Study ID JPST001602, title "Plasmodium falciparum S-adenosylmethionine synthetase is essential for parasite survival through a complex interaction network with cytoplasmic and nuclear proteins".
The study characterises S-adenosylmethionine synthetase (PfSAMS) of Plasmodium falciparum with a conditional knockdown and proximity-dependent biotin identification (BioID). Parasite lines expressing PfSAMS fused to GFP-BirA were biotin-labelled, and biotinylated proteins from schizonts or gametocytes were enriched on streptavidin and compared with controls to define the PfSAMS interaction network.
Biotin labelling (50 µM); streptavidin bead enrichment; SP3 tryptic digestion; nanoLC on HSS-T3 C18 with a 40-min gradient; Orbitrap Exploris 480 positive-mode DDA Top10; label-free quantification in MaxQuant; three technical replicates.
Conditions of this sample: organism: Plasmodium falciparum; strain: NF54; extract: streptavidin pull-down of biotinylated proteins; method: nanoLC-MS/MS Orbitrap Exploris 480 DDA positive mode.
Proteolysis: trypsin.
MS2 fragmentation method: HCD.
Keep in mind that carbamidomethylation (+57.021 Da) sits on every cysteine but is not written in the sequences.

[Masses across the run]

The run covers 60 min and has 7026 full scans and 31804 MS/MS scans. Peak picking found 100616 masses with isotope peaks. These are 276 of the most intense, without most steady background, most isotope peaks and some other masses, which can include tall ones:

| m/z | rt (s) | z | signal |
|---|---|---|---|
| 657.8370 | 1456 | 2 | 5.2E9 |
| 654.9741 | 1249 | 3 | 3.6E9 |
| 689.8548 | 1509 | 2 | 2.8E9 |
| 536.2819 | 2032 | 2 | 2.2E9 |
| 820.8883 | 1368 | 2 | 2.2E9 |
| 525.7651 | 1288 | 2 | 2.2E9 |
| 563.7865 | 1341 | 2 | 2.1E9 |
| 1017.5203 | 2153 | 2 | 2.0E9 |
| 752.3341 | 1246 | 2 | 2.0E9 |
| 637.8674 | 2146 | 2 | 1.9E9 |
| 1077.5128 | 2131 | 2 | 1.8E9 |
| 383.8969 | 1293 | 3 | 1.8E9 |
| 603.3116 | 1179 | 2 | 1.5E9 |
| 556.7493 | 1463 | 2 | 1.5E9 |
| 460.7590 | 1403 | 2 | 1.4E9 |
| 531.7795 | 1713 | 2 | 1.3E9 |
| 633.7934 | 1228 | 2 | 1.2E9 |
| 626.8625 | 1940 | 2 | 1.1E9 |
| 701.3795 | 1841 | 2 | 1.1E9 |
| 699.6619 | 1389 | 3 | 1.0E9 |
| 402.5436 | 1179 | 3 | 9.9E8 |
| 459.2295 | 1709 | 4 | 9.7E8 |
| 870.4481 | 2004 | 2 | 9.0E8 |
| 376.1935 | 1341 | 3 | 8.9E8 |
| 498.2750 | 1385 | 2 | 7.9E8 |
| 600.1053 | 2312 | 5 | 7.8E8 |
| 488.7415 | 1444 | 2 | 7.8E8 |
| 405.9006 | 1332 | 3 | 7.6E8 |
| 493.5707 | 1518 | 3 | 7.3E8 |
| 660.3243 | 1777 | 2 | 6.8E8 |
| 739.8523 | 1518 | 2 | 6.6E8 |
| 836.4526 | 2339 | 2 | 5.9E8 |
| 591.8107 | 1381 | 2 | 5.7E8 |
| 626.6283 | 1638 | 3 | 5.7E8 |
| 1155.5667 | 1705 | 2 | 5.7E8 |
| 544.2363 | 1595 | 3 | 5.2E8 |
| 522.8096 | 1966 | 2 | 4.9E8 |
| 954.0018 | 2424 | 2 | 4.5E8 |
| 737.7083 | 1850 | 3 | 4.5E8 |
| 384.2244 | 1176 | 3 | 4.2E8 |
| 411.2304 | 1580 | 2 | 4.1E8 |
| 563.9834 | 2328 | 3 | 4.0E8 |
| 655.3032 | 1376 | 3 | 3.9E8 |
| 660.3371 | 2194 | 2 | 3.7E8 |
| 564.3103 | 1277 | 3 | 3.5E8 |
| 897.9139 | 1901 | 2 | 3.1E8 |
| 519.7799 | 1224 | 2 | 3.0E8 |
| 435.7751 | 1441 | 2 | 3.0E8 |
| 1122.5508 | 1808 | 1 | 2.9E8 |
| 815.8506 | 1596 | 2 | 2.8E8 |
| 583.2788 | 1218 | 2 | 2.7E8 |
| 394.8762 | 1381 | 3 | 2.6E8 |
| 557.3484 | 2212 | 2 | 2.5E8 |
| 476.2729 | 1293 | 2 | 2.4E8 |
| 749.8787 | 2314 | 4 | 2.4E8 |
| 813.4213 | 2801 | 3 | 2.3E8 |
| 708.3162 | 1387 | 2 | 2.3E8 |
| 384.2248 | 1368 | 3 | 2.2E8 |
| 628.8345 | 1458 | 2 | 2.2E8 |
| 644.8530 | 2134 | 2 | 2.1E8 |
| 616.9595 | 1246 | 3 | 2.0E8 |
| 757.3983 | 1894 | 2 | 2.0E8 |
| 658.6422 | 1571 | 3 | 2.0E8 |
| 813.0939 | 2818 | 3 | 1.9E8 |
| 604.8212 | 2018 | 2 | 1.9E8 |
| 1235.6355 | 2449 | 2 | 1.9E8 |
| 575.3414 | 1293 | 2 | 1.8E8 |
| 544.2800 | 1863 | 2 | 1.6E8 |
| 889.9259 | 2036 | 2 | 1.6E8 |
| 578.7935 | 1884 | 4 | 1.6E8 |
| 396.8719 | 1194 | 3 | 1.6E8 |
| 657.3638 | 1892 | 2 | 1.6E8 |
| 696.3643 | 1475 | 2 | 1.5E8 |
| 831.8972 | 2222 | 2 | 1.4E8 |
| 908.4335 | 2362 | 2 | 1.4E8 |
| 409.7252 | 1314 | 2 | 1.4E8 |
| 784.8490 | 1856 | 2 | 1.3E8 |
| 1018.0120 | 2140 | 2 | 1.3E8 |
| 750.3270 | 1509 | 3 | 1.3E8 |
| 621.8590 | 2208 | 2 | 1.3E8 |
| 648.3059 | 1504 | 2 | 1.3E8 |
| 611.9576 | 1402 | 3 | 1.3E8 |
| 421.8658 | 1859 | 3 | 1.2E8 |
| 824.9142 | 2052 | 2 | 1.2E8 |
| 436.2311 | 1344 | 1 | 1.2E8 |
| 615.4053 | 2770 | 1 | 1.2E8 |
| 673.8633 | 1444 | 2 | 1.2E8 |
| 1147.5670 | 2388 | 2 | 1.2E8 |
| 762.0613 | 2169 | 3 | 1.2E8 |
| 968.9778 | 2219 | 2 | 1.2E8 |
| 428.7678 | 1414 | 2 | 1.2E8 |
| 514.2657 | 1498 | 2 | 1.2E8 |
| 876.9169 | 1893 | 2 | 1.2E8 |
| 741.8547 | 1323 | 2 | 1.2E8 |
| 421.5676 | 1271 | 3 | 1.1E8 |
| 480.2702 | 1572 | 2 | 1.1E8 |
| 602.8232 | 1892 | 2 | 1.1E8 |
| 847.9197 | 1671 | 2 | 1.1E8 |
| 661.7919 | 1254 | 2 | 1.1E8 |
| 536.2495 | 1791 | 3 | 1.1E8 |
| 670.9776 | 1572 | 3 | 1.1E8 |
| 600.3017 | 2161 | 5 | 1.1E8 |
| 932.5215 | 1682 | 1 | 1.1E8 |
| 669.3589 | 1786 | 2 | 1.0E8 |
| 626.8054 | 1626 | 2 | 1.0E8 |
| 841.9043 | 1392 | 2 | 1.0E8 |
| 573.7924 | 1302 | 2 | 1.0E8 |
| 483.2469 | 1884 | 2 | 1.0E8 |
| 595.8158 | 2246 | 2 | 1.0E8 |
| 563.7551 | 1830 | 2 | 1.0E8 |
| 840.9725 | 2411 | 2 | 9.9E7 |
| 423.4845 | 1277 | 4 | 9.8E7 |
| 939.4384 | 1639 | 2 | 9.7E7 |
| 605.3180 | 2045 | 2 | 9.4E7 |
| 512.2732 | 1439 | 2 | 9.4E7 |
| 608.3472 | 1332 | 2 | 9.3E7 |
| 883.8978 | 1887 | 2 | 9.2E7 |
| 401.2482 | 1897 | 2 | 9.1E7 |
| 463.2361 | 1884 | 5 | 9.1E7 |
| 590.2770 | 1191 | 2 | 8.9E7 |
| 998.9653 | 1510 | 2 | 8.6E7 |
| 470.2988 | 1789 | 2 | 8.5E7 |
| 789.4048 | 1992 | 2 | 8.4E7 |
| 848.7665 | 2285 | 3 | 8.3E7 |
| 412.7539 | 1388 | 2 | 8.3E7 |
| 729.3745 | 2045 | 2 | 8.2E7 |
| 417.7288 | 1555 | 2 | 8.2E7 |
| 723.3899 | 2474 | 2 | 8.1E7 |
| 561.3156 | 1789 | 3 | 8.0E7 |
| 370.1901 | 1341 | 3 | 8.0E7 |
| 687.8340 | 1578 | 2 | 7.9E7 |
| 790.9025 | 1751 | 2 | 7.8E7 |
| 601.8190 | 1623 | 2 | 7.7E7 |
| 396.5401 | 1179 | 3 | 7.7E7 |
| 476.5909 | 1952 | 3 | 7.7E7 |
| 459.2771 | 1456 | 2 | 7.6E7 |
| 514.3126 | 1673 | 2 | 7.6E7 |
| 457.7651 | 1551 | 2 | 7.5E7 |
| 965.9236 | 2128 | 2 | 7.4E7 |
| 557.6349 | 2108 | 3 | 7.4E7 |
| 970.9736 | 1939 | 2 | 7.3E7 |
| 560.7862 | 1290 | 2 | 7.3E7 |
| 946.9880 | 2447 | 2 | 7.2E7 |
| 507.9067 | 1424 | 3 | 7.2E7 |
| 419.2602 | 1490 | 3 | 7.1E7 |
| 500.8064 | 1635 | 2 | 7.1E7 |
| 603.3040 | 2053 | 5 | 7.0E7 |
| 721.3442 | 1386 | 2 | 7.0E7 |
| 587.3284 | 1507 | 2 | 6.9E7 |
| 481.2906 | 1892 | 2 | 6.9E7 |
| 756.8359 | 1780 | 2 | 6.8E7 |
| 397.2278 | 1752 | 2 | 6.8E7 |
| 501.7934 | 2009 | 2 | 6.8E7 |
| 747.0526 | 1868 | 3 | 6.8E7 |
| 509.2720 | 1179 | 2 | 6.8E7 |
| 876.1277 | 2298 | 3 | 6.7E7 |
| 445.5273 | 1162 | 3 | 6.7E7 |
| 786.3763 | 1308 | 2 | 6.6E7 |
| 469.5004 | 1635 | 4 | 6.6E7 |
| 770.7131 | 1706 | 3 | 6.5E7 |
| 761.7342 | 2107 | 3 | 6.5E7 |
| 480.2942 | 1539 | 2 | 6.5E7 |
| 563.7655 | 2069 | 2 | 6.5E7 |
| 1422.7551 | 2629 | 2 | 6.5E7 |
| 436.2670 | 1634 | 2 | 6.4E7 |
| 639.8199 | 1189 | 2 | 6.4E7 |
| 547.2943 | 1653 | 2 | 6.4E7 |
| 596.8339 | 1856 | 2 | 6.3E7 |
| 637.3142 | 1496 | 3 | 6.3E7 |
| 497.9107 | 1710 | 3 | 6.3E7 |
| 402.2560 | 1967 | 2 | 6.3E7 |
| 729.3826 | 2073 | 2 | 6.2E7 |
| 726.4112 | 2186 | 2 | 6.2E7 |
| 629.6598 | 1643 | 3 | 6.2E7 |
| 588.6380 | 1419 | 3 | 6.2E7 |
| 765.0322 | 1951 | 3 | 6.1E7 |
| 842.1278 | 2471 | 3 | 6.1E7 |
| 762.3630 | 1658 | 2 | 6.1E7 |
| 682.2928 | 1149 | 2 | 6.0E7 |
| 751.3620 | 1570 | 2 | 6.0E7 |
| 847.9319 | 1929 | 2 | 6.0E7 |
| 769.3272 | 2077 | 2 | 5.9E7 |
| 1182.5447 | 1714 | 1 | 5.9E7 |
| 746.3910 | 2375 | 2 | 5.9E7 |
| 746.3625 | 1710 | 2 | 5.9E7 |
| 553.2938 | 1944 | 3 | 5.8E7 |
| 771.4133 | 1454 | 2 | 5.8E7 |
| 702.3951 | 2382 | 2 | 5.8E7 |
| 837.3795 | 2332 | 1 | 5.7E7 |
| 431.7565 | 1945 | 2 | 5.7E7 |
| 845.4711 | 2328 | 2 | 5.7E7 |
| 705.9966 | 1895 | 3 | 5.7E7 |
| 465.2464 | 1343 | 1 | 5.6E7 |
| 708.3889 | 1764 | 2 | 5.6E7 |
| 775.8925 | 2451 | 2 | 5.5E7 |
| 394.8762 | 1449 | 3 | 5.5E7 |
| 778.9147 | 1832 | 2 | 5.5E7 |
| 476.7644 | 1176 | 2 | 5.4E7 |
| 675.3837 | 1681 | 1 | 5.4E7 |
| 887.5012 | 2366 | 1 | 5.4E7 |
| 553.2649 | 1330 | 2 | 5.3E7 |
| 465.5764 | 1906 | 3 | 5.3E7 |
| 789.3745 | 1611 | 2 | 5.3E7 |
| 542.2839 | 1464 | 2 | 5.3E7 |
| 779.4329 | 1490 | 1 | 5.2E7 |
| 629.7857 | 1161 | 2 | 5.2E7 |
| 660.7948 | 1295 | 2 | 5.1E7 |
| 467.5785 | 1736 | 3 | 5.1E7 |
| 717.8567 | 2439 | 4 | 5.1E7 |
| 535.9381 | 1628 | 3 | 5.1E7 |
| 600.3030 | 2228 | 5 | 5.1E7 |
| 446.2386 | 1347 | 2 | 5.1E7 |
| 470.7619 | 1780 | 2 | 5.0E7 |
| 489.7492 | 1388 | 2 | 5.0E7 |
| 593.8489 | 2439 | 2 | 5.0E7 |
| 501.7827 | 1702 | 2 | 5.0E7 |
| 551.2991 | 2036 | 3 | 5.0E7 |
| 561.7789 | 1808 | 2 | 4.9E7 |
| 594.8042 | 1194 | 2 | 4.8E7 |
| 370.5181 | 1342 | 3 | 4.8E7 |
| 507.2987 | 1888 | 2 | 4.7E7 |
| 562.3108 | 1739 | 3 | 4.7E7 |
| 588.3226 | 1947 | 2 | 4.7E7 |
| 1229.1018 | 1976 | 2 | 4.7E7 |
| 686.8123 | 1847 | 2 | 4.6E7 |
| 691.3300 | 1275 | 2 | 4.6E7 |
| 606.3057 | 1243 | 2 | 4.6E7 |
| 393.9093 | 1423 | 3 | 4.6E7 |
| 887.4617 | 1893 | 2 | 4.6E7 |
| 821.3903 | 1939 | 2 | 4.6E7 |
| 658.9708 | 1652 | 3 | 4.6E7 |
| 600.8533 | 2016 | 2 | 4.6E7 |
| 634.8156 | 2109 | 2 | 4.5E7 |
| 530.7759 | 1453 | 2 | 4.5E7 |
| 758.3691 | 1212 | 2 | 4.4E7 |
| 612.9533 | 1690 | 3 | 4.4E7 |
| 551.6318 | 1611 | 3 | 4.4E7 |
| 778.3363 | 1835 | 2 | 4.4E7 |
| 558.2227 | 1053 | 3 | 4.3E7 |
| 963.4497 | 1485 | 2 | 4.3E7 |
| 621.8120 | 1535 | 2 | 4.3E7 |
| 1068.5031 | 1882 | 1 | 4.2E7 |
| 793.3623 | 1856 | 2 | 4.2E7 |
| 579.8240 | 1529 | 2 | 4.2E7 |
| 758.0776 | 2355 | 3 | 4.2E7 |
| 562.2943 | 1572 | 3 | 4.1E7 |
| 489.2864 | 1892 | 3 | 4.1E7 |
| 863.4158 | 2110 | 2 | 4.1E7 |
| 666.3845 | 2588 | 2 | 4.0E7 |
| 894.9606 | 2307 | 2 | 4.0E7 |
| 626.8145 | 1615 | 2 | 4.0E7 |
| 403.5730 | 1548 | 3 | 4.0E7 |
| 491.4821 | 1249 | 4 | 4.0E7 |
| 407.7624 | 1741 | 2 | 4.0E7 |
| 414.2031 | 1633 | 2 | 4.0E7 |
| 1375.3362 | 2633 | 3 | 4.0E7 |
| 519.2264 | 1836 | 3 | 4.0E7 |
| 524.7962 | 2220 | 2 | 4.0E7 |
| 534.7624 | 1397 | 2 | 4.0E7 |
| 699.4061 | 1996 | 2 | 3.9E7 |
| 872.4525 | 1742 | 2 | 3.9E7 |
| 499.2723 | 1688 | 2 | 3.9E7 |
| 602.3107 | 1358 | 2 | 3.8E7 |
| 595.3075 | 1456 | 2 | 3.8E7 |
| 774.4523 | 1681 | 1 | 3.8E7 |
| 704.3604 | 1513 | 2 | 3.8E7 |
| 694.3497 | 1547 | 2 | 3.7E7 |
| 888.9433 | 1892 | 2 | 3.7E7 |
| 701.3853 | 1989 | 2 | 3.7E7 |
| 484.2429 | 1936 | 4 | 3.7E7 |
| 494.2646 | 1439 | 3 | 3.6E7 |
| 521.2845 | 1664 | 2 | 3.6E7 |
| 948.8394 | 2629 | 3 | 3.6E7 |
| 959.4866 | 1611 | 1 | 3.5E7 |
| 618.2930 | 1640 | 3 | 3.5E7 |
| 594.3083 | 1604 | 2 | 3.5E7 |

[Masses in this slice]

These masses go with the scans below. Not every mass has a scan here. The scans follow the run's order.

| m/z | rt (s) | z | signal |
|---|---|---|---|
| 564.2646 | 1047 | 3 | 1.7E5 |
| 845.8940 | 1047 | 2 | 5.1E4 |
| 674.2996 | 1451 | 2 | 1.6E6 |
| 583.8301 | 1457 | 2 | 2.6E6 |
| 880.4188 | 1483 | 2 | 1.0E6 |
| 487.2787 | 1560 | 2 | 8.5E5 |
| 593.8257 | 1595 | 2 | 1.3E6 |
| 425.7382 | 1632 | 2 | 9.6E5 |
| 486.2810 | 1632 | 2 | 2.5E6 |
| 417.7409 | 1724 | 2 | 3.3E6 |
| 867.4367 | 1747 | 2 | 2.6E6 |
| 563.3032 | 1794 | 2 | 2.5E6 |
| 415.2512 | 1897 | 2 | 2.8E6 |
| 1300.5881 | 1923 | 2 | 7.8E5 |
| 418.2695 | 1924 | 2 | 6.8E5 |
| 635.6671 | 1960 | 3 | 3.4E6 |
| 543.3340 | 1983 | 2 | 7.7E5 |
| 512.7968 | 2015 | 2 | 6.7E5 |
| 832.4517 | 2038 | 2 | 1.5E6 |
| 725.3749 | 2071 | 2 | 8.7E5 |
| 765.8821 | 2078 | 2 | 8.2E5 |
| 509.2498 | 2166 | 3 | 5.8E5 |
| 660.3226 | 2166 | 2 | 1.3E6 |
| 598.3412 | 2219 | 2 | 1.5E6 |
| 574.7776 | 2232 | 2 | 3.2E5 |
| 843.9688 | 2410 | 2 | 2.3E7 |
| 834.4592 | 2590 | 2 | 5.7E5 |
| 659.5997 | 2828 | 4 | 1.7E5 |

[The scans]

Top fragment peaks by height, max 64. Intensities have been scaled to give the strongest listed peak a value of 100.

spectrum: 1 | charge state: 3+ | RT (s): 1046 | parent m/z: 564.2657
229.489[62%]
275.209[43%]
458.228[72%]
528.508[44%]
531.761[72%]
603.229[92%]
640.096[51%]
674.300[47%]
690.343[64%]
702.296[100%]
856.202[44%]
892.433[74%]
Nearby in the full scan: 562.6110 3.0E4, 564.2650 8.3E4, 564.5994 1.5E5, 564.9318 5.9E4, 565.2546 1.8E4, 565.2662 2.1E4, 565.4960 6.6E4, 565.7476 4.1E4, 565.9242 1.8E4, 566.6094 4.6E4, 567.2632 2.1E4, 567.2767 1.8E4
Peak annotations:
702.296  b6
603.229  b5
892.433  y8
458.228  int KDDV
690.343  y6
674.300  a6
Candidate: DEKDDVPTTSNDNLK (highly likely, 90%)

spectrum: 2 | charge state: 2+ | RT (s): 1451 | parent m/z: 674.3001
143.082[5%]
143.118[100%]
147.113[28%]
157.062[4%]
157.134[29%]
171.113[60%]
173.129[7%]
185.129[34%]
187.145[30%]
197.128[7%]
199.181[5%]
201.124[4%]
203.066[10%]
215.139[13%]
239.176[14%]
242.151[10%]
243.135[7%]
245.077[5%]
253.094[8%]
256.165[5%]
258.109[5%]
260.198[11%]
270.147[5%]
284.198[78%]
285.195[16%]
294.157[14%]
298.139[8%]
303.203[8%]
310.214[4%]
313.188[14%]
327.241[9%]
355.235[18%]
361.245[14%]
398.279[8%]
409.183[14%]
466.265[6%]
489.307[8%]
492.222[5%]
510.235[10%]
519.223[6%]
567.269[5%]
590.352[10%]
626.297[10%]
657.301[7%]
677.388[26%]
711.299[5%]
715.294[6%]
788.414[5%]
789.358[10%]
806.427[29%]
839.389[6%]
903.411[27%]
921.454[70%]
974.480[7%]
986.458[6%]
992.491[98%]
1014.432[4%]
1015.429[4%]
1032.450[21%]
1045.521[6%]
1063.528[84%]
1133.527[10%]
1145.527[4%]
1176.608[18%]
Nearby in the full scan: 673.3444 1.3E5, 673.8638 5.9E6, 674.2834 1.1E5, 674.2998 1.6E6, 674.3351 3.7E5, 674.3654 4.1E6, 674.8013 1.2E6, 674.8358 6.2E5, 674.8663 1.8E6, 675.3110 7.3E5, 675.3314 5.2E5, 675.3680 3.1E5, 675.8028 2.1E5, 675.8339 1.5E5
Peak annotations:
147.113  y1
903.411  y7
1032.450  y8
626.297  y5
789.358  y6
203.066  b2
298.139  b3-18
303.203  y3
466.265  y4
1145.527  y9
1015.429  y8-17
1014.432  y8-18
Candidate: N[+0.9840]SLENYCYGVK (highly likely, 90%)

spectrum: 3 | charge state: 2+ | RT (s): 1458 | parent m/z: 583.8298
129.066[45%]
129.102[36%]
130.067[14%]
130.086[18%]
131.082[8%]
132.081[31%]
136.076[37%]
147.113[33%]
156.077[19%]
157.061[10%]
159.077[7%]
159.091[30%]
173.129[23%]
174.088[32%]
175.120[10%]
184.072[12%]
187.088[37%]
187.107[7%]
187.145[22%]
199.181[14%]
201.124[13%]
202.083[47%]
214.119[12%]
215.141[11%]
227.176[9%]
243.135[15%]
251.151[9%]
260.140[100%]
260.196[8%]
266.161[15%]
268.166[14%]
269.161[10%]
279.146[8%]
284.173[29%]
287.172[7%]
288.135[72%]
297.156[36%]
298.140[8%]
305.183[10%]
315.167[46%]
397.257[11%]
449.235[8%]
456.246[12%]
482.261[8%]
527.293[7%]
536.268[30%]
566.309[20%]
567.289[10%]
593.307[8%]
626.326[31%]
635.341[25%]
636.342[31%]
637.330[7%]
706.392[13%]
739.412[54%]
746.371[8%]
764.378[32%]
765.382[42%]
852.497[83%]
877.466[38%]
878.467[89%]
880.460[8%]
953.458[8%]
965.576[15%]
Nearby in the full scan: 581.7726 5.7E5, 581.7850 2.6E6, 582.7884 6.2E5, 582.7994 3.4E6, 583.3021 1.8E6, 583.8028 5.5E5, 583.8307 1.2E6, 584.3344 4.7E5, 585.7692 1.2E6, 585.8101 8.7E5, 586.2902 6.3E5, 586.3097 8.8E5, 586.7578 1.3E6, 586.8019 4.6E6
Peak annotations:
852.497  y7
739.412  y6
202.083  b2
315.167  b3
129.102  y1-18
297.156  b3-18
147.113  y1
174.088  a2
626.326  y5
284.173  y2
130.086  y1-17
266.161  y2-18
965.576  y8
184.072  b2-18
456.246  int LIND
397.257  y3
298.140  b3-17
287.172  a3
Candidate: NSILINDLHK (almost certain, 99%)

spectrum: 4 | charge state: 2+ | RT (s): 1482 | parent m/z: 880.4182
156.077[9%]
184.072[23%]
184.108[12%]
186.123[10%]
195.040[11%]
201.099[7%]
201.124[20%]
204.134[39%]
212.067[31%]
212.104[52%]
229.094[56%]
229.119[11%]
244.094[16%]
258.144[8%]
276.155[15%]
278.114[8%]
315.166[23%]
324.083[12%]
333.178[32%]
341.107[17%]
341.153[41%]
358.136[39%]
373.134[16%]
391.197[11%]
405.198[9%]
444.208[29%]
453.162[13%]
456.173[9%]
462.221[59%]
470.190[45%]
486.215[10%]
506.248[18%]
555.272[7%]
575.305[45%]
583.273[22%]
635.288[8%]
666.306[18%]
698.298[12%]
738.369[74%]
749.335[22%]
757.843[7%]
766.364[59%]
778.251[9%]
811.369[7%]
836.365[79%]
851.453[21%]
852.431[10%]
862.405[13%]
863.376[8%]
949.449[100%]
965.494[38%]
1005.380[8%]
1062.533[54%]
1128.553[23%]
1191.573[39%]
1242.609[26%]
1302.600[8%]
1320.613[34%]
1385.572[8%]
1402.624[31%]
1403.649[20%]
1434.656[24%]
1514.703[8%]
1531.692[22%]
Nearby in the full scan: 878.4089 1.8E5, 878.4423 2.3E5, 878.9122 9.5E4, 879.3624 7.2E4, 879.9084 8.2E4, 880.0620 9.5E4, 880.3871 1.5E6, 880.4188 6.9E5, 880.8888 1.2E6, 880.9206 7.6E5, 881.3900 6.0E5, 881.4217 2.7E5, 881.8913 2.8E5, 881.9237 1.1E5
Peak annotations:
949.449  y8
836.365  y7
766.364  y13^2+
1062.533  y9
470.190  int PNEE
1191.573  y10
1320.613  y11
444.208  int LSNE
1434.656  y12
315.166  int LSN
749.335  y6
1531.692  y13
583.273  int PNEEI
201.124  a2
506.248  y4
373.134  int NEE
276.155  y2
698.298  b6
229.119  b2
456.173  int DPNE
405.198  y3
1514.703  y13-17
1302.600  y11-18
635.288  y5
258.144  y2-18
757.843  y13-17^2+
Candidate: LDPNEEILSNETEEK (almost certain, 99%)
Further peaks fit a co-eluting peptide: NNECNYNIYIEEGK [z=2] - y2 204.134, b2 229.094, y3 333.178, b3 358.136, y4 462.221, y5 575.305, y6 738.369, y7 851.453, y8 965.494, y9 1128.553, y11 1402.624

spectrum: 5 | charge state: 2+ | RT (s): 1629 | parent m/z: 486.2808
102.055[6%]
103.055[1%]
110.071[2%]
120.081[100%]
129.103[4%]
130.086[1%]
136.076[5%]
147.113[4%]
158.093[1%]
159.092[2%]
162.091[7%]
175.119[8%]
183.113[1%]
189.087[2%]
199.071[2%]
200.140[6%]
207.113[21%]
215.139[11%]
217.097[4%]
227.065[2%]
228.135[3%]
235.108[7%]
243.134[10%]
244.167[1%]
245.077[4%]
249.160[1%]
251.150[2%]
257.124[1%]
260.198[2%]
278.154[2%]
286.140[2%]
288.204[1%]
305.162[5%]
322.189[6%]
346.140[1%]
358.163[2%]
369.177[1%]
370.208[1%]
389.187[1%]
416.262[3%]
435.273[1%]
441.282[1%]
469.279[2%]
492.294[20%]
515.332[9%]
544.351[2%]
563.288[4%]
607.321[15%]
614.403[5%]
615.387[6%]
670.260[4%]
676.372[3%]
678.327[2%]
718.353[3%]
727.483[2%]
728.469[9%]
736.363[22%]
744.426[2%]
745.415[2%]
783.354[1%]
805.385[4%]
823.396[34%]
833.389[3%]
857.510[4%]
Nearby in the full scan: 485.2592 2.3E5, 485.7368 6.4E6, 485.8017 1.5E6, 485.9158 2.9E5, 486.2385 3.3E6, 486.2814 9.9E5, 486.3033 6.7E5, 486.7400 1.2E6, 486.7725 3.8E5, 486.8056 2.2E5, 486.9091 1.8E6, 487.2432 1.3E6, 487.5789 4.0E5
Peak annotations:
515.332  y4
175.119  y1
102.055  a1
614.403  y5
245.077  b2
416.262  y3
227.065  b2-18
727.483  y6
358.163  b3
158.093  y1-17
288.204  y2
Candidate: EDLVVQIR (highly likely, 90%)

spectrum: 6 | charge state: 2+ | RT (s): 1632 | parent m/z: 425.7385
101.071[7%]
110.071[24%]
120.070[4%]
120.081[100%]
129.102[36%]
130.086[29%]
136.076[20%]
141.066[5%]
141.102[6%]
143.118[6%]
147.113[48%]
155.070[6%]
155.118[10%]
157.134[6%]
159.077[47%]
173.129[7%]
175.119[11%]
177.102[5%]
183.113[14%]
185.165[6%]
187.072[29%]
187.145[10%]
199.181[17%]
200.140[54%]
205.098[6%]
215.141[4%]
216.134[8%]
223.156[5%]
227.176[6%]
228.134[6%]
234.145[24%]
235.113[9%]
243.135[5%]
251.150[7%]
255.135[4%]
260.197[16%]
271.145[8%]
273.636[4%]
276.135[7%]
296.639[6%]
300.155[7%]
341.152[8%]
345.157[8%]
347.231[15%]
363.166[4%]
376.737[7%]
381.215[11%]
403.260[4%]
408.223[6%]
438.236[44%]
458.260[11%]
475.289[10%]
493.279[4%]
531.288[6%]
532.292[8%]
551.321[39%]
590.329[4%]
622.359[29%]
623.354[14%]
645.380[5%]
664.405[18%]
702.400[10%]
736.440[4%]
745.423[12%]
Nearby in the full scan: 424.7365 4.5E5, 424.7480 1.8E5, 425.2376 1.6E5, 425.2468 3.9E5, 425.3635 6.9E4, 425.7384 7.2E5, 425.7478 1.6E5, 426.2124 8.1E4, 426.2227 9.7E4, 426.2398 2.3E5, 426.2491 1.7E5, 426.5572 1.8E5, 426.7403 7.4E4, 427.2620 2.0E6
Peak annotations:
120.081  immonium F
147.113  y1
159.077  a2
438.236  y4
551.321  y5
129.102  y1-18
130.086  y1-17
187.072  b2
234.145  y2
664.405  y6
199.181  int LI-28
381.215  y3
216.134  y2-18
300.155  b3
227.176  int LI
205.098  int GF
177.102  int GF-28
Candidate: DALIGFSK (almost certain, 99%)

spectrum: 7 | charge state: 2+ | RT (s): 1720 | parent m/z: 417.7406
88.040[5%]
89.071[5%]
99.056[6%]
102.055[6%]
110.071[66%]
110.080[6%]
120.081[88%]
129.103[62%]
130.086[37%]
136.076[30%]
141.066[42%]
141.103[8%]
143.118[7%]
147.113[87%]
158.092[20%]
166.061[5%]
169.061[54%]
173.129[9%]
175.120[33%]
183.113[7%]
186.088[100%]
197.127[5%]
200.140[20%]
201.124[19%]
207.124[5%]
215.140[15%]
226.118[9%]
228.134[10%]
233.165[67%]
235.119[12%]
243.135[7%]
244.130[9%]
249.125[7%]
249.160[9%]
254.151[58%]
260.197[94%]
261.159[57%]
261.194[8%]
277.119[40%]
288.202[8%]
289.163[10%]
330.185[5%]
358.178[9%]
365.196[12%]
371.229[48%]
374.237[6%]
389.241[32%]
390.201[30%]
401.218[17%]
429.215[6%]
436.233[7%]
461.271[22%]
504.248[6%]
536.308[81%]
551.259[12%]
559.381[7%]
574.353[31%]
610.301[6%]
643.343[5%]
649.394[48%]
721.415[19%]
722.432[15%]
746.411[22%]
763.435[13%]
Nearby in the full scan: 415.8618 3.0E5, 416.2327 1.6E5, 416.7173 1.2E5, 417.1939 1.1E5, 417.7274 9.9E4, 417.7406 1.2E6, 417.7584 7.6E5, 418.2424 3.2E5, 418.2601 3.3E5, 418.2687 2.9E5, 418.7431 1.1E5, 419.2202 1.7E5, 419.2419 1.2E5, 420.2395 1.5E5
Peak annotations:
186.088  b2
260.197  y2
120.081  immonium F
147.113  y1
536.308  y4
233.165  int IF-28
129.103  y1-18
261.159  int IF
169.061  b2-17
649.394  y5
371.229  y3-18
277.119  int FE
130.086  y1-17
389.241  y3
390.201  int IFE
746.411  y6-17
200.140  int NI-28
158.092  a2
215.140  int EI-28
763.435  y6
228.134  int NI
249.125  int FE-28
243.135  int EI
102.055  immonium E
504.248  int NIFE
429.215  b4-17
Candidate: ANIFEIK (almost certain, 99%)

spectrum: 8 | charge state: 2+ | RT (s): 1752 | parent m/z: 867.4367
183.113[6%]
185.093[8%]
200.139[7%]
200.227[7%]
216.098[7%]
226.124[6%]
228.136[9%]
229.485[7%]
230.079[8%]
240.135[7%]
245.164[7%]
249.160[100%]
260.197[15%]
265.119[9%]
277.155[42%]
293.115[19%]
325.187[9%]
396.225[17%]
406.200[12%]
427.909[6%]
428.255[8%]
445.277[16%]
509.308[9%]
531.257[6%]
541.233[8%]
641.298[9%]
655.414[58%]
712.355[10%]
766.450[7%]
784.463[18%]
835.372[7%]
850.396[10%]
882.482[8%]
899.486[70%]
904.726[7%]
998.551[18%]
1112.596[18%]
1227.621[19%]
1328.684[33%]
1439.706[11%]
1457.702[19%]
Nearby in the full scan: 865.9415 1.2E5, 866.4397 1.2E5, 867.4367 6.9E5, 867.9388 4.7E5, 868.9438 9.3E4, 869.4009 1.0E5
Peak annotations:
249.160  a2
899.486  y8
655.414  y6
277.155  b2
1227.621  y11
1457.702  y13
293.115  int YE
998.551  y9
1112.596  y10
784.463  y7
396.225  int PLNA
445.277  y4
260.197  y2
406.200  b3
1439.706  y13-18
325.187  int PLN
265.119  int YE-28
509.308  int PLNAI
228.136  int LN
230.079  int DN
428.255  y4-17
200.139  int LN-28
766.450  y7-18
Candidate: IYETDNVDEPLNAIK (almost certain, 99%)

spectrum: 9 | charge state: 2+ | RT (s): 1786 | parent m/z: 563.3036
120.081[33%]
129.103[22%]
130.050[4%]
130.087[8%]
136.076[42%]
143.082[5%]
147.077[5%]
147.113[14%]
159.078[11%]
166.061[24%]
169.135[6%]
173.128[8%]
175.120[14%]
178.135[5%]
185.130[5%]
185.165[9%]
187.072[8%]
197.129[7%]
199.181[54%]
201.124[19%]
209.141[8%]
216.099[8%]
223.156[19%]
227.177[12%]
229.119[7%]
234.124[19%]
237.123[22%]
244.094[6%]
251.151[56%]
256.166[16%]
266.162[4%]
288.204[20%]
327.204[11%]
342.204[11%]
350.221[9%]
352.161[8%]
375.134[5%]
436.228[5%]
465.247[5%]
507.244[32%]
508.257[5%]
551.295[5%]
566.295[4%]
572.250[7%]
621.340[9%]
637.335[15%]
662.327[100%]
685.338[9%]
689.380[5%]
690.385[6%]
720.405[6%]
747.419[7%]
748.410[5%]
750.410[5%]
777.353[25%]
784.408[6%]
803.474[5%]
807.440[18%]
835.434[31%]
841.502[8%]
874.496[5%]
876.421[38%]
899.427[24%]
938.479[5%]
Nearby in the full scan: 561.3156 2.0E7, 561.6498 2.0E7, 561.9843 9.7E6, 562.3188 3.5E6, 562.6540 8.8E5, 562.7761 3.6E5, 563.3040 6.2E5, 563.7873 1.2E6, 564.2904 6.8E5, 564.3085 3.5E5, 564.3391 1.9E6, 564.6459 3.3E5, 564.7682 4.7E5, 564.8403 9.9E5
Peak annotations:
199.181  a2
136.076  immonium Y
835.434  y7-64
899.427  y7
175.120  y1
227.177  b2
342.204  b3
621.340  y5-64
685.338  y5
572.250  y4
784.408  y6
720.405  y6-64
508.257  y4-64
Candidate: LIDVISM[+15.9949]YR (more likely than not, 75%)
Further peaks fit a co-eluting peptide: LHVDPENFR [z=2] - b2 251.151, b3 350.221, b4 465.247, y5 662.327, y6 777.353, y7 876.421

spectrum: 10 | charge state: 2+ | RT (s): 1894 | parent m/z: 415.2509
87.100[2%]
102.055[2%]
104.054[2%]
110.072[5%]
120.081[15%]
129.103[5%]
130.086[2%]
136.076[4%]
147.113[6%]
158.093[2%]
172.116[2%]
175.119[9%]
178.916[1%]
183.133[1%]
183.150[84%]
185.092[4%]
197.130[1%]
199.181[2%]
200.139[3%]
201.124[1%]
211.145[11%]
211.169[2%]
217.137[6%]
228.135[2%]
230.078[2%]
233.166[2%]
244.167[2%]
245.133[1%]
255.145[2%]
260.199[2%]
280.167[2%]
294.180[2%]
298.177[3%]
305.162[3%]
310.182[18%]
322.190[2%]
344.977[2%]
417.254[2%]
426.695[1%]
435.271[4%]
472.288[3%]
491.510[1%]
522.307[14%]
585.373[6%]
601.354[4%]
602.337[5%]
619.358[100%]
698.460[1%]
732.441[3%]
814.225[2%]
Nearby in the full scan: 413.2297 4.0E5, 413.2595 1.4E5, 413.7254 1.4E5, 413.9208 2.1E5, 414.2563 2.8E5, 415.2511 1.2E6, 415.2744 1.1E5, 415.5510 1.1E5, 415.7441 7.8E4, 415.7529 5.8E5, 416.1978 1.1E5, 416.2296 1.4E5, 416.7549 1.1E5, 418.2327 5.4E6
Peak annotations:
619.358  y5
183.150  a2
310.182  y5^2+
120.081  immonium F
522.307  y4
211.145  b2
175.119  y1
602.337  y5-17
185.092  int PS
435.271  y3
305.162  y2-17
298.177  int IPS
732.441  y6
280.167  int IPS-18
322.190  y2
158.093  y1-17
201.124  int SL
Candidate: PIPSLFR (almost certain, 99%)

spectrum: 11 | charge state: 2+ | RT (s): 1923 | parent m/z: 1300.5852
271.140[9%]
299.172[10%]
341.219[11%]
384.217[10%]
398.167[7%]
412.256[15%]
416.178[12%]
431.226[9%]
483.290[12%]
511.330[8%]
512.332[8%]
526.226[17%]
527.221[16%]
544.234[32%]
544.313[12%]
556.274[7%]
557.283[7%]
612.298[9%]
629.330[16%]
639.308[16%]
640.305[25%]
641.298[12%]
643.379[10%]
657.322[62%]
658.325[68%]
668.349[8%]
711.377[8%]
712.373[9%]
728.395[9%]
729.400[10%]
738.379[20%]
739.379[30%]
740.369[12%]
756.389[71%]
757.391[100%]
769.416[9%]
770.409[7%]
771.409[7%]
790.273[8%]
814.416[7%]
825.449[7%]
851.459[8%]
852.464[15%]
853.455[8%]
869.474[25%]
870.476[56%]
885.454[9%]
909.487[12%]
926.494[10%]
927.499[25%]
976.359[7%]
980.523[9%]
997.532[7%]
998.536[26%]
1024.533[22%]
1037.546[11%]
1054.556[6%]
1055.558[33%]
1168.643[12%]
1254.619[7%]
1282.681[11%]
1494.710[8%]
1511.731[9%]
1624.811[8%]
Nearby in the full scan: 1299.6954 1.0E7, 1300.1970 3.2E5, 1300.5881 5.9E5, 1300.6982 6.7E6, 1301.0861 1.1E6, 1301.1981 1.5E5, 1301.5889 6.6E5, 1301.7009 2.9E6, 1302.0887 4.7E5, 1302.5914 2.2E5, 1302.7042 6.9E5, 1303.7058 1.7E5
Peak annotations:
1024.533  y10
769.416  y7
1511.731  y14
1624.811  y15
790.273  b7
1494.710  y14-17
668.349  y6
976.359  b8
1254.619  y12
Candidate: DTEDEEAWIQETEPSATSTYLGK (highly likely, 90%)

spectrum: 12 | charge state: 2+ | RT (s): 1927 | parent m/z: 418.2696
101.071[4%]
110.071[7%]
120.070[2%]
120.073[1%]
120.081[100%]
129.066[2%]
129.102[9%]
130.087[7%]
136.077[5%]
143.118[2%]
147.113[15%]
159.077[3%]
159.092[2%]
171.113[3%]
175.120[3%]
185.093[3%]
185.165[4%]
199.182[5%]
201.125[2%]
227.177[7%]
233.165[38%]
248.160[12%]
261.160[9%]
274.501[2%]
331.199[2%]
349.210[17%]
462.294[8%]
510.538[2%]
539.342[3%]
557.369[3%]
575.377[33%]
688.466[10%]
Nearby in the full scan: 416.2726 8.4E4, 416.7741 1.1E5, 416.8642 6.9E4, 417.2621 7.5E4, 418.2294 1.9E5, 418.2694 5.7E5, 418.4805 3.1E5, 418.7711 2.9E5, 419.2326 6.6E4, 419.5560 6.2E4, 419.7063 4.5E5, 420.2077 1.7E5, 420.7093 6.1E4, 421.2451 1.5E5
Peak annotations:
120.081  immonium F
233.165  a2
575.377  y5
349.210  y3
147.113  y1
248.160  y2
688.466  y6
129.102  y1-18
261.160  b2
462.294  y4
227.177  int LL
130.087  y1-17
199.182  int LL-28
557.369  y5-18
331.199  y3-18
Candidate: FLLLTTK (almost certain, 99%)

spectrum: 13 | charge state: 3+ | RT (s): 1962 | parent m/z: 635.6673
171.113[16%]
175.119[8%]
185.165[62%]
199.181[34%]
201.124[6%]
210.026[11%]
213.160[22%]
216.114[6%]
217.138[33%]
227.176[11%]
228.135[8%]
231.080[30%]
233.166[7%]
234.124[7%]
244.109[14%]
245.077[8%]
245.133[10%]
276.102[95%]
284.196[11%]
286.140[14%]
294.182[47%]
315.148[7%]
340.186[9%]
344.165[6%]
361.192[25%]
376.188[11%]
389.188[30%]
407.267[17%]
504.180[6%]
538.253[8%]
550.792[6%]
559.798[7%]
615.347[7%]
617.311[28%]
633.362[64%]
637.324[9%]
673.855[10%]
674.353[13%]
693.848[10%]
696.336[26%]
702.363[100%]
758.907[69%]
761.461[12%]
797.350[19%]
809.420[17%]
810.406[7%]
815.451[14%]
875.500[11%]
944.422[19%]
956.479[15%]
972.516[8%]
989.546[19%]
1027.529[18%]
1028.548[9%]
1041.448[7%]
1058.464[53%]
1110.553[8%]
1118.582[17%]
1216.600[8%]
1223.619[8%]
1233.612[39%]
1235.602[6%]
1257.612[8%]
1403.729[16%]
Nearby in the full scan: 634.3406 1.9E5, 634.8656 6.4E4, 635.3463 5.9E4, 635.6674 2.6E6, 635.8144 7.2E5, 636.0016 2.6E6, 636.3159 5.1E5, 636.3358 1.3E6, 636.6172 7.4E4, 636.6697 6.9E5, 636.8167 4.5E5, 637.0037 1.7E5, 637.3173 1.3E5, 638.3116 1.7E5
Peak annotations:
702.363  y12^2+
276.102  b3
758.907  y13^2+
633.362  y5
294.182  y2
1233.612  y10
199.181  int II-28
217.138  int MI-28
389.188  b4
617.311  y10^2+
361.192  a4
989.546  y8
407.267  y3
1118.582  y9
171.113  int IG
1403.729  y12
815.451  y14^2+
286.140  int GID
674.353  y11^2+ M+1
761.461  y6
284.196  int IIG
875.500  y7
227.176  int II
245.133  int MI
673.855  y11^2+
693.848  y12-17^2+
340.186  int PEL
1216.600  y10-17
972.516  y8-17
245.077  int DE
559.798  y9^2+
615.347  y5-18
550.792  y9-18^2+
Candidate: SGMIIGIDENNKPELFK (almost certain, 99%)

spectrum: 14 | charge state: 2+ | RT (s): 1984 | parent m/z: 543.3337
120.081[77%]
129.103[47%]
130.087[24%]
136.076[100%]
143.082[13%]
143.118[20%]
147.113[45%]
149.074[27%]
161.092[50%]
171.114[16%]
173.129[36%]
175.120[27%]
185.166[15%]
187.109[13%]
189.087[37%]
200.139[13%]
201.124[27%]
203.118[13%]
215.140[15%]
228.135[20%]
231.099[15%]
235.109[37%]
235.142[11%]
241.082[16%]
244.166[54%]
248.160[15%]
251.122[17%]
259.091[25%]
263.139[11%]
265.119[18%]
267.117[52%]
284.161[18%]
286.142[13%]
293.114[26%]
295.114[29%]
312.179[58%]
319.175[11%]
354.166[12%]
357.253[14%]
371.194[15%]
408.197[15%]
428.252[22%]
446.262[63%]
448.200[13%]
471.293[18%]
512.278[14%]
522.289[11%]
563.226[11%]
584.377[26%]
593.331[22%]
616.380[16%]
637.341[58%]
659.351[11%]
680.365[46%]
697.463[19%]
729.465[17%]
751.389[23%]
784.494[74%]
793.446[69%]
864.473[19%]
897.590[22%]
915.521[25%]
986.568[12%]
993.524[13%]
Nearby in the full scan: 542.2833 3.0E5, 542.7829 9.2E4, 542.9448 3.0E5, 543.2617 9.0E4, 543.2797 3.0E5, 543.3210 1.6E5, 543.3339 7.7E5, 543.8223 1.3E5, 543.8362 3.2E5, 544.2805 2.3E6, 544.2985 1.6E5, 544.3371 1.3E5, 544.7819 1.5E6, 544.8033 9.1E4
Peak annotations:
784.494  y7
244.166  y2
161.092  a2
129.103  y1-18
147.113  y1
189.087  b2
584.377  y5
130.087  y1-17
428.252  int SIIN
697.463  y6
284.161  b3-18
471.293  y4
371.194  b4-18
357.253  y3
Candidate: TSISIINLPK (almost certain, 99%)

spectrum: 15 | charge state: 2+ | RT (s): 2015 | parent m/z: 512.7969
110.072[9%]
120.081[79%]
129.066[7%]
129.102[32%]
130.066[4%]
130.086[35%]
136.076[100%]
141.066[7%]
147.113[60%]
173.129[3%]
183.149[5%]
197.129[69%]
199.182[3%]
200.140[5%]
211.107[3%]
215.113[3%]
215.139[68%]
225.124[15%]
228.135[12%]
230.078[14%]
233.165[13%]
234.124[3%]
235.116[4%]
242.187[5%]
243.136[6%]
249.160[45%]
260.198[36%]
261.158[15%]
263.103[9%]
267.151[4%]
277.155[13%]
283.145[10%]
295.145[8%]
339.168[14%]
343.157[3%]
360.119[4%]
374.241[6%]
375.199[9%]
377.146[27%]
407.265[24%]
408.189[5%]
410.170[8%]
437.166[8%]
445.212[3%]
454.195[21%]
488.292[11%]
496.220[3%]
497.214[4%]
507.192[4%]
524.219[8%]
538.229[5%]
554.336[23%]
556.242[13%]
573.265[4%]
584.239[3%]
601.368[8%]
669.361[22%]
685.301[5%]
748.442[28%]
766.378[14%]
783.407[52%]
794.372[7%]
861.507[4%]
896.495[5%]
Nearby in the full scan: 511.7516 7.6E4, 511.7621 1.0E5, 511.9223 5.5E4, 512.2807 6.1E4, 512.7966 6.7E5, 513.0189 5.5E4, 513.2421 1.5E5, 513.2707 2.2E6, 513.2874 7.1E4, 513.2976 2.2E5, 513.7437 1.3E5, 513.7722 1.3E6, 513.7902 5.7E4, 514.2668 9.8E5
Peak annotations:
136.076  immonium Y
120.081  immonium F
147.113  y1
249.160  a2
130.086  y1-17
129.102  y1-18
748.442  y6
261.158  y2
277.155  b2
488.292  y4
601.368  y5
374.241  y3
861.507  y7
Candidate: YLFINLNK (almost certain, 98%)
Further peaks fit a co-eluting peptide: ELNDFFLK [z=2] - b2 243.136, y2 260.198, y3 407.265, y4 554.336, y5 669.361, y6 783.407, y7 896.495

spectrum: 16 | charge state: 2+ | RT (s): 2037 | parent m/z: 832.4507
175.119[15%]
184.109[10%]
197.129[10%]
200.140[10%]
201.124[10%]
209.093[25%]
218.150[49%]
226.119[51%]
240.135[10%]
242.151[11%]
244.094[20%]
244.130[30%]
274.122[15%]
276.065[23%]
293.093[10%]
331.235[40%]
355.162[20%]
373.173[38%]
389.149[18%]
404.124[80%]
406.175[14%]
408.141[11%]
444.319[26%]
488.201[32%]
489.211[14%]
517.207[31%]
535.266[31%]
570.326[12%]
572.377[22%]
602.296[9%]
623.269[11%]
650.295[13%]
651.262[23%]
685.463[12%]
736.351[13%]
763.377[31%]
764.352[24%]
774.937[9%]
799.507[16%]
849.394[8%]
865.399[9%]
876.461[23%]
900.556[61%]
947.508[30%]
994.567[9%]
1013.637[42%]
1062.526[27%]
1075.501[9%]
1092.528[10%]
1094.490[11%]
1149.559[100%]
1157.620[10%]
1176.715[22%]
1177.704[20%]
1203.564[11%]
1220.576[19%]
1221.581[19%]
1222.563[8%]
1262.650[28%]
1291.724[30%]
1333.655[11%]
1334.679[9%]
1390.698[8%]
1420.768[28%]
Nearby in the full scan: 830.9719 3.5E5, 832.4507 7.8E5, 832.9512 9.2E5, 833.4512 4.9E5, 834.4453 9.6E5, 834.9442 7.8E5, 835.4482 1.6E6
Peak annotations:
900.556  y8
226.119  b2-18
218.150  y2
1013.637  y9
331.235  y3
373.173  b3
488.201  b4
244.130  b2
1291.724  y11
1420.768  y12
444.319  y4
764.352  b6
651.262  b5
572.377  y5
355.162  b3-18
1220.576  b10
1221.581  b10 M+1
799.507  y7
736.351  a6
685.463  y6
408.141  int EDY
623.269  a5
242.151  int LQ
1333.655  b11
1203.564  b10-17
1092.528  b9
201.124  y2-17
200.140  y2-18
774.937  y13^2+
1075.501  b9-17
865.399  b7
Candidate: DKEDYLTNLQILAK (almost certain, 99%)

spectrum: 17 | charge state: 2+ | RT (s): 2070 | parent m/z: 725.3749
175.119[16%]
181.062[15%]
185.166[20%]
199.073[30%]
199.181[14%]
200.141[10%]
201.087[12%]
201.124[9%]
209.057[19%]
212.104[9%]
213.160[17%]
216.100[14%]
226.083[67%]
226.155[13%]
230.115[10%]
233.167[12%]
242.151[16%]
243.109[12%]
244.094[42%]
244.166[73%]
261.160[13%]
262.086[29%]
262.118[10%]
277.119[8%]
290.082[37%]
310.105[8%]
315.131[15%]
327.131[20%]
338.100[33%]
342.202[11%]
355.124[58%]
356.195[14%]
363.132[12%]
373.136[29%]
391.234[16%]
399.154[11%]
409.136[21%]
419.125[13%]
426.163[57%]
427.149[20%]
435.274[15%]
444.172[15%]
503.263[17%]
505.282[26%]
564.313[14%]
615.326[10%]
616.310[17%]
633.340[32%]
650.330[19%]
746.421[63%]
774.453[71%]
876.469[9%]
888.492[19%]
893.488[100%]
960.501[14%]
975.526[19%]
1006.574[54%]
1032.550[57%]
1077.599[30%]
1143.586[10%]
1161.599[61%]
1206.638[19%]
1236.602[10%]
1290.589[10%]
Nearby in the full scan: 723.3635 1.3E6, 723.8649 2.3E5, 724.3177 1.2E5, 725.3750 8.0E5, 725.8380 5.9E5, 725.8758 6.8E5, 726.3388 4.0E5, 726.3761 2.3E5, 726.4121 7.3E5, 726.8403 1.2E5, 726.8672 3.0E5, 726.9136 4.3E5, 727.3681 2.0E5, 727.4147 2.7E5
Peak annotations:
893.488  y7
244.166  y2
226.083  b2-18
746.421  y6
355.124  b3-18
426.163  b4-18
1006.574  y8
244.094  b2
633.340  y5
1077.599  y9
373.136  b3
505.282  y4
427.149  b4-17
503.263  int FLQN
616.310  y5-17
242.151  int LQ
391.234  y3
444.172  b4
315.131  int NEA
216.100  a2
356.195  int LQN
226.155  y2-18
261.160  int LF
243.109  int QN
233.167  int LF-28
201.087  int EA
262.118  int NF
876.469  y7-17
Candidate: ENEALFLQNFPK (almost certain, 99%)
Further peaks fit a co-eluting peptide: CEEGSNPLEFLR [z=2] - y1 175.119, b2 290.082, b3 419.125, y3 435.274, y4 564.313, y6 774.453, y7 888.492, y8 975.526, y9 1032.550, y10 1161.599

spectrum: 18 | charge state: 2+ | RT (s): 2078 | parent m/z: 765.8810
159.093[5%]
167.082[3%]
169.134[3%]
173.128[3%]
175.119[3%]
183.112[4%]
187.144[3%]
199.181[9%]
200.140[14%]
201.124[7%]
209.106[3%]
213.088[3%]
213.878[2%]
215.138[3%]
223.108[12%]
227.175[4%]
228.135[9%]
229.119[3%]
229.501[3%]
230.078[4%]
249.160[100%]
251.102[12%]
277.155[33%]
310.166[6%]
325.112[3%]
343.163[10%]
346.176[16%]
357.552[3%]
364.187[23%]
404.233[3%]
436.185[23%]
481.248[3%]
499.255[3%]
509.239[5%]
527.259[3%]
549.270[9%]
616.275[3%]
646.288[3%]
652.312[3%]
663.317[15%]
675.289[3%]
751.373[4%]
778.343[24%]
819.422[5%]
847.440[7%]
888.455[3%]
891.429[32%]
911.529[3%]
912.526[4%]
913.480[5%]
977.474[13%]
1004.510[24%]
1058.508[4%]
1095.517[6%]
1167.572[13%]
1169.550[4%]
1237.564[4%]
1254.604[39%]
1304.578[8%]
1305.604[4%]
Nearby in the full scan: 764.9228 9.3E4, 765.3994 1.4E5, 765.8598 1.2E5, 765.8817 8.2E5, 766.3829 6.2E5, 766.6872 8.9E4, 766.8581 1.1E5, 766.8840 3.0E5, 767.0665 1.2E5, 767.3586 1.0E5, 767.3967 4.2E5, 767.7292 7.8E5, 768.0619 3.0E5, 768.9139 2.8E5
Peak annotations:
249.160  a2
1254.604  y10
277.155  b2
891.429  y7
778.343  y6
1004.510  y8
364.187  b3
436.185  y3
346.176  b3-18
663.317  y5
200.140  int NL-28
1167.572  y9
251.102  int SY
223.108  int SY-28
343.163  int LDN
549.270  y4
199.181  int LL-28
228.135  int NL
201.124  int IS
509.239  b4-18
227.175  int LL
183.112  int IS-18
230.078  int DN
229.119  int LD
173.128  int IS-28
646.288  y5-17
Candidate: YISYLLDNLCEK (almost certain, 99%)

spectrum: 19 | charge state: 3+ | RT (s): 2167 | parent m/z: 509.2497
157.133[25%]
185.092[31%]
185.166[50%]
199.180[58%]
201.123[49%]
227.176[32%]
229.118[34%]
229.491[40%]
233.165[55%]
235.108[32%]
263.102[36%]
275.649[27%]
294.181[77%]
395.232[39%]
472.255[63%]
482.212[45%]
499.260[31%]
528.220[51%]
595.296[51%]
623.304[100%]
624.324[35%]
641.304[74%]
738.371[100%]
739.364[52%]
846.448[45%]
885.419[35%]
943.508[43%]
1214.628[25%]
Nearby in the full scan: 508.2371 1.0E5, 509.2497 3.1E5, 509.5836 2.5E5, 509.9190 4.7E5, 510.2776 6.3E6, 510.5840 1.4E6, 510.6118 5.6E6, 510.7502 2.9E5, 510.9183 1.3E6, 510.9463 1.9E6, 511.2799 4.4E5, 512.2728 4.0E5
Peak annotations:
623.304  b5-18
738.371  y6
294.181  y2
641.304  b5
528.220  b4
395.232  y3
885.419  y7
Candidate: EFHNIFDIDTFK (highly likely, 90%)

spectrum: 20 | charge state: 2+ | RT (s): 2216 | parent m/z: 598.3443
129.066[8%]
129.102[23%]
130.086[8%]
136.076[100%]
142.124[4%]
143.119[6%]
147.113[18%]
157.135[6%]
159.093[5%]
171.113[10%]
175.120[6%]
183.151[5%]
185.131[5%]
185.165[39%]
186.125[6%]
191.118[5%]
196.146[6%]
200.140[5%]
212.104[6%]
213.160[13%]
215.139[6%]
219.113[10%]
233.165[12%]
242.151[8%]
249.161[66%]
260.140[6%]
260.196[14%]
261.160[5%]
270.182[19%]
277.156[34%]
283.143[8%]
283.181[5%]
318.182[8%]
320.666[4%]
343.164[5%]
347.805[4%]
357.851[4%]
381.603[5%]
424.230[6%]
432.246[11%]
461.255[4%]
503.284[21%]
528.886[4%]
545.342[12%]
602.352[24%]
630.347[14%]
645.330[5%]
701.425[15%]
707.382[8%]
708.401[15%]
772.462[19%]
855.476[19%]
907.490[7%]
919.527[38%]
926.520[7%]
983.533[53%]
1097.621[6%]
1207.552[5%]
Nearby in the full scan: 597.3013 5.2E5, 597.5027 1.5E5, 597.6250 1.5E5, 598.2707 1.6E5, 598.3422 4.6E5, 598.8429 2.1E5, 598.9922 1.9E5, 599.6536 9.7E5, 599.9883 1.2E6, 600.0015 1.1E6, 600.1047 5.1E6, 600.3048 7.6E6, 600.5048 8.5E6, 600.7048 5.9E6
Peak annotations:
136.076  immonium Y
249.161  a2
919.527  y9
277.156  b2
602.352  y6
129.102  y1-18
503.284  y5
270.182  int AVV
772.462  y8
147.113  y1
701.425  y7
260.196  y2
233.165  int LF-28
432.246  y4
219.113  int FA
171.113  int AV
129.066  int AG
130.086  y1-17
318.182  int FAV
143.119  int AV-28
261.160  int LF
343.164  int VAGD
191.118  int FA-28
Candidate: YLFAVVAGDLK (almost certain, 99%)

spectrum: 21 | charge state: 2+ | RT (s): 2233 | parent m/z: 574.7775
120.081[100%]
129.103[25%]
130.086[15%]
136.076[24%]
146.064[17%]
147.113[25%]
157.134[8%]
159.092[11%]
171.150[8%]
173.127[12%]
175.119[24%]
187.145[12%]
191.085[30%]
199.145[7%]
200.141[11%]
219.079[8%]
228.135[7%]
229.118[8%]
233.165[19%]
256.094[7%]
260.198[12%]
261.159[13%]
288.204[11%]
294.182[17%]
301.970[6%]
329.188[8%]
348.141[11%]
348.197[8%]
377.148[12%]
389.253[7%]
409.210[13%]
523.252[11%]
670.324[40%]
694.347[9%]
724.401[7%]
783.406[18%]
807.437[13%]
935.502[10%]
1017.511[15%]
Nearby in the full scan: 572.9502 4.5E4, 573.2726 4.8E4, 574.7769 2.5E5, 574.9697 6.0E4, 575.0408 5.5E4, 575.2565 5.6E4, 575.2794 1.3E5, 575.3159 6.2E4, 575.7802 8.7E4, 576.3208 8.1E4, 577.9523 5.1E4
Peak annotations:
120.081  immonium F
670.324  y5
191.085  a2
147.113  y1
129.103  y1-18
233.165  int FI-28
783.406  y6
294.182  y2
130.086  y1-17
1017.511  y8
261.159  int FI
409.210  y3
377.148  int FND
523.252  y4
348.141  b3-18
219.079  b2
Candidate: MSFIFNDFK (almost certain, 99%)

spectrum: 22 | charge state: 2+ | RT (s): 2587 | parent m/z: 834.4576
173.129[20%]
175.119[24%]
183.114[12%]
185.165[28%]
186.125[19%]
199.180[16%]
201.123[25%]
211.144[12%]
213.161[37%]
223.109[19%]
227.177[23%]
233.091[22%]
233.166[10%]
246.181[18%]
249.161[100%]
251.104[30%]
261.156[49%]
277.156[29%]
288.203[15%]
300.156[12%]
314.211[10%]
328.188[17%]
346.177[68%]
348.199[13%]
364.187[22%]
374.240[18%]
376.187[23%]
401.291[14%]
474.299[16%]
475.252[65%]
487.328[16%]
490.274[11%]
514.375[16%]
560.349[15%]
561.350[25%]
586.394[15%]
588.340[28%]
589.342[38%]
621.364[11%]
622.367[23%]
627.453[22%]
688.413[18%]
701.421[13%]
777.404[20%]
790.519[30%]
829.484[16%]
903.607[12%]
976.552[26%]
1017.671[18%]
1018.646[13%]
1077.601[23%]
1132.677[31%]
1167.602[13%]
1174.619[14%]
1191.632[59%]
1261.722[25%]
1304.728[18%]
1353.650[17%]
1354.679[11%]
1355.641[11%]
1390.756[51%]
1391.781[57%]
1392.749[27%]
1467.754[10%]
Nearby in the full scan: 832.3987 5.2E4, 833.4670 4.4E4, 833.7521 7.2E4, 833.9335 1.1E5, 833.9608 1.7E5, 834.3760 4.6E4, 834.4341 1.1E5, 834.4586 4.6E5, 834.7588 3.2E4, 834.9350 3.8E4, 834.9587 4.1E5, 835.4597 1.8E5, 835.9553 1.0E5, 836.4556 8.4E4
Peak annotations:
346.177  b3-18
1191.632  y10
261.156  y2
251.104  b2
976.552  y8
1077.601  y9
364.187  b3
233.091  b2-18
223.109  a2
1304.728  y11
374.240  y3
328.188  int DVL
487.328  y4
829.484  y7
586.394  y5
1174.619  y10-17
701.421  y6
314.211  int SLL
Candidate: YSLLNTFQDVLINK (almost certain, 99%)

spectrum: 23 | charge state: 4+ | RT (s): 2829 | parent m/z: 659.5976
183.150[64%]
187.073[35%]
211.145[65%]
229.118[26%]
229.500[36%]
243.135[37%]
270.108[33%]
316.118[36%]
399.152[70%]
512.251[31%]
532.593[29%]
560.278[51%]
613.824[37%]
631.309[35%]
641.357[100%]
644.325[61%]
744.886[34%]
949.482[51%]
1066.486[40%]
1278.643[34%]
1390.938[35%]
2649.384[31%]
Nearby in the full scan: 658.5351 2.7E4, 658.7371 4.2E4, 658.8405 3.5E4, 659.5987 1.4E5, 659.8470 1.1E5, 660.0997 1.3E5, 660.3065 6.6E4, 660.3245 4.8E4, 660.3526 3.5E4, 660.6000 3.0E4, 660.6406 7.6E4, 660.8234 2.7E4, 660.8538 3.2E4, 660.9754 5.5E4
Peak annotations: nothing assigned
Candidate: unknown

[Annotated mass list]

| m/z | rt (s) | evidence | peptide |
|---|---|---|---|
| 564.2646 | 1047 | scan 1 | DEKDDVPTTSNDNLK |
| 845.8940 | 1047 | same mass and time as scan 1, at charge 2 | DEKDDVPTTSNDNLK |
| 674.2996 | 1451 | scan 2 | N[+0.9840]SLENYCYGVK |
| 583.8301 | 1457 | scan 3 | NSILINDLHK |
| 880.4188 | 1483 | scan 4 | LDPNEEILSNETEEK |
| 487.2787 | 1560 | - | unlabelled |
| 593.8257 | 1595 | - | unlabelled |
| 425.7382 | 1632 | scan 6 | DALIGFSK |
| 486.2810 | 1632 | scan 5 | EDLVVQIR |
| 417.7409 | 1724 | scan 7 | ANIFEIK |
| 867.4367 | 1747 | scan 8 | IYETDNVDEPLNAIK |
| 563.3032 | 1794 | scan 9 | LIDVISM[+15.9949]YR (uncertain) |
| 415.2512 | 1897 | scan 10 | PIPSLFR |
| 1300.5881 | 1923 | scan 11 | DTEDEEAWIQETEPSATSTYLGK |
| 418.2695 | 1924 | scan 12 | FLLLTTK |
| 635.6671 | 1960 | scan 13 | SGMIIGIDENNKPELFK |
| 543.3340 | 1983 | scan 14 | TSISIINLPK |
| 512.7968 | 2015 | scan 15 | YLFINLNK |
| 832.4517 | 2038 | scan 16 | DKEDYLTNLQILAK |
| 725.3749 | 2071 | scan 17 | ENEALFLQNFPK |
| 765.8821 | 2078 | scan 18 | YISYLLDNLCEK |
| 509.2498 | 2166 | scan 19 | EFHNIFDIDTFK |
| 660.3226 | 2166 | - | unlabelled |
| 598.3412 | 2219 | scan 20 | YLFAVVAGDLK |
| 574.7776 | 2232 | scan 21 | MSFIFNDFK |
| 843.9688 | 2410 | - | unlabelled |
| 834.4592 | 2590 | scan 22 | YSLLNTFQDVLINK |
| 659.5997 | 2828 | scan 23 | unlabelled |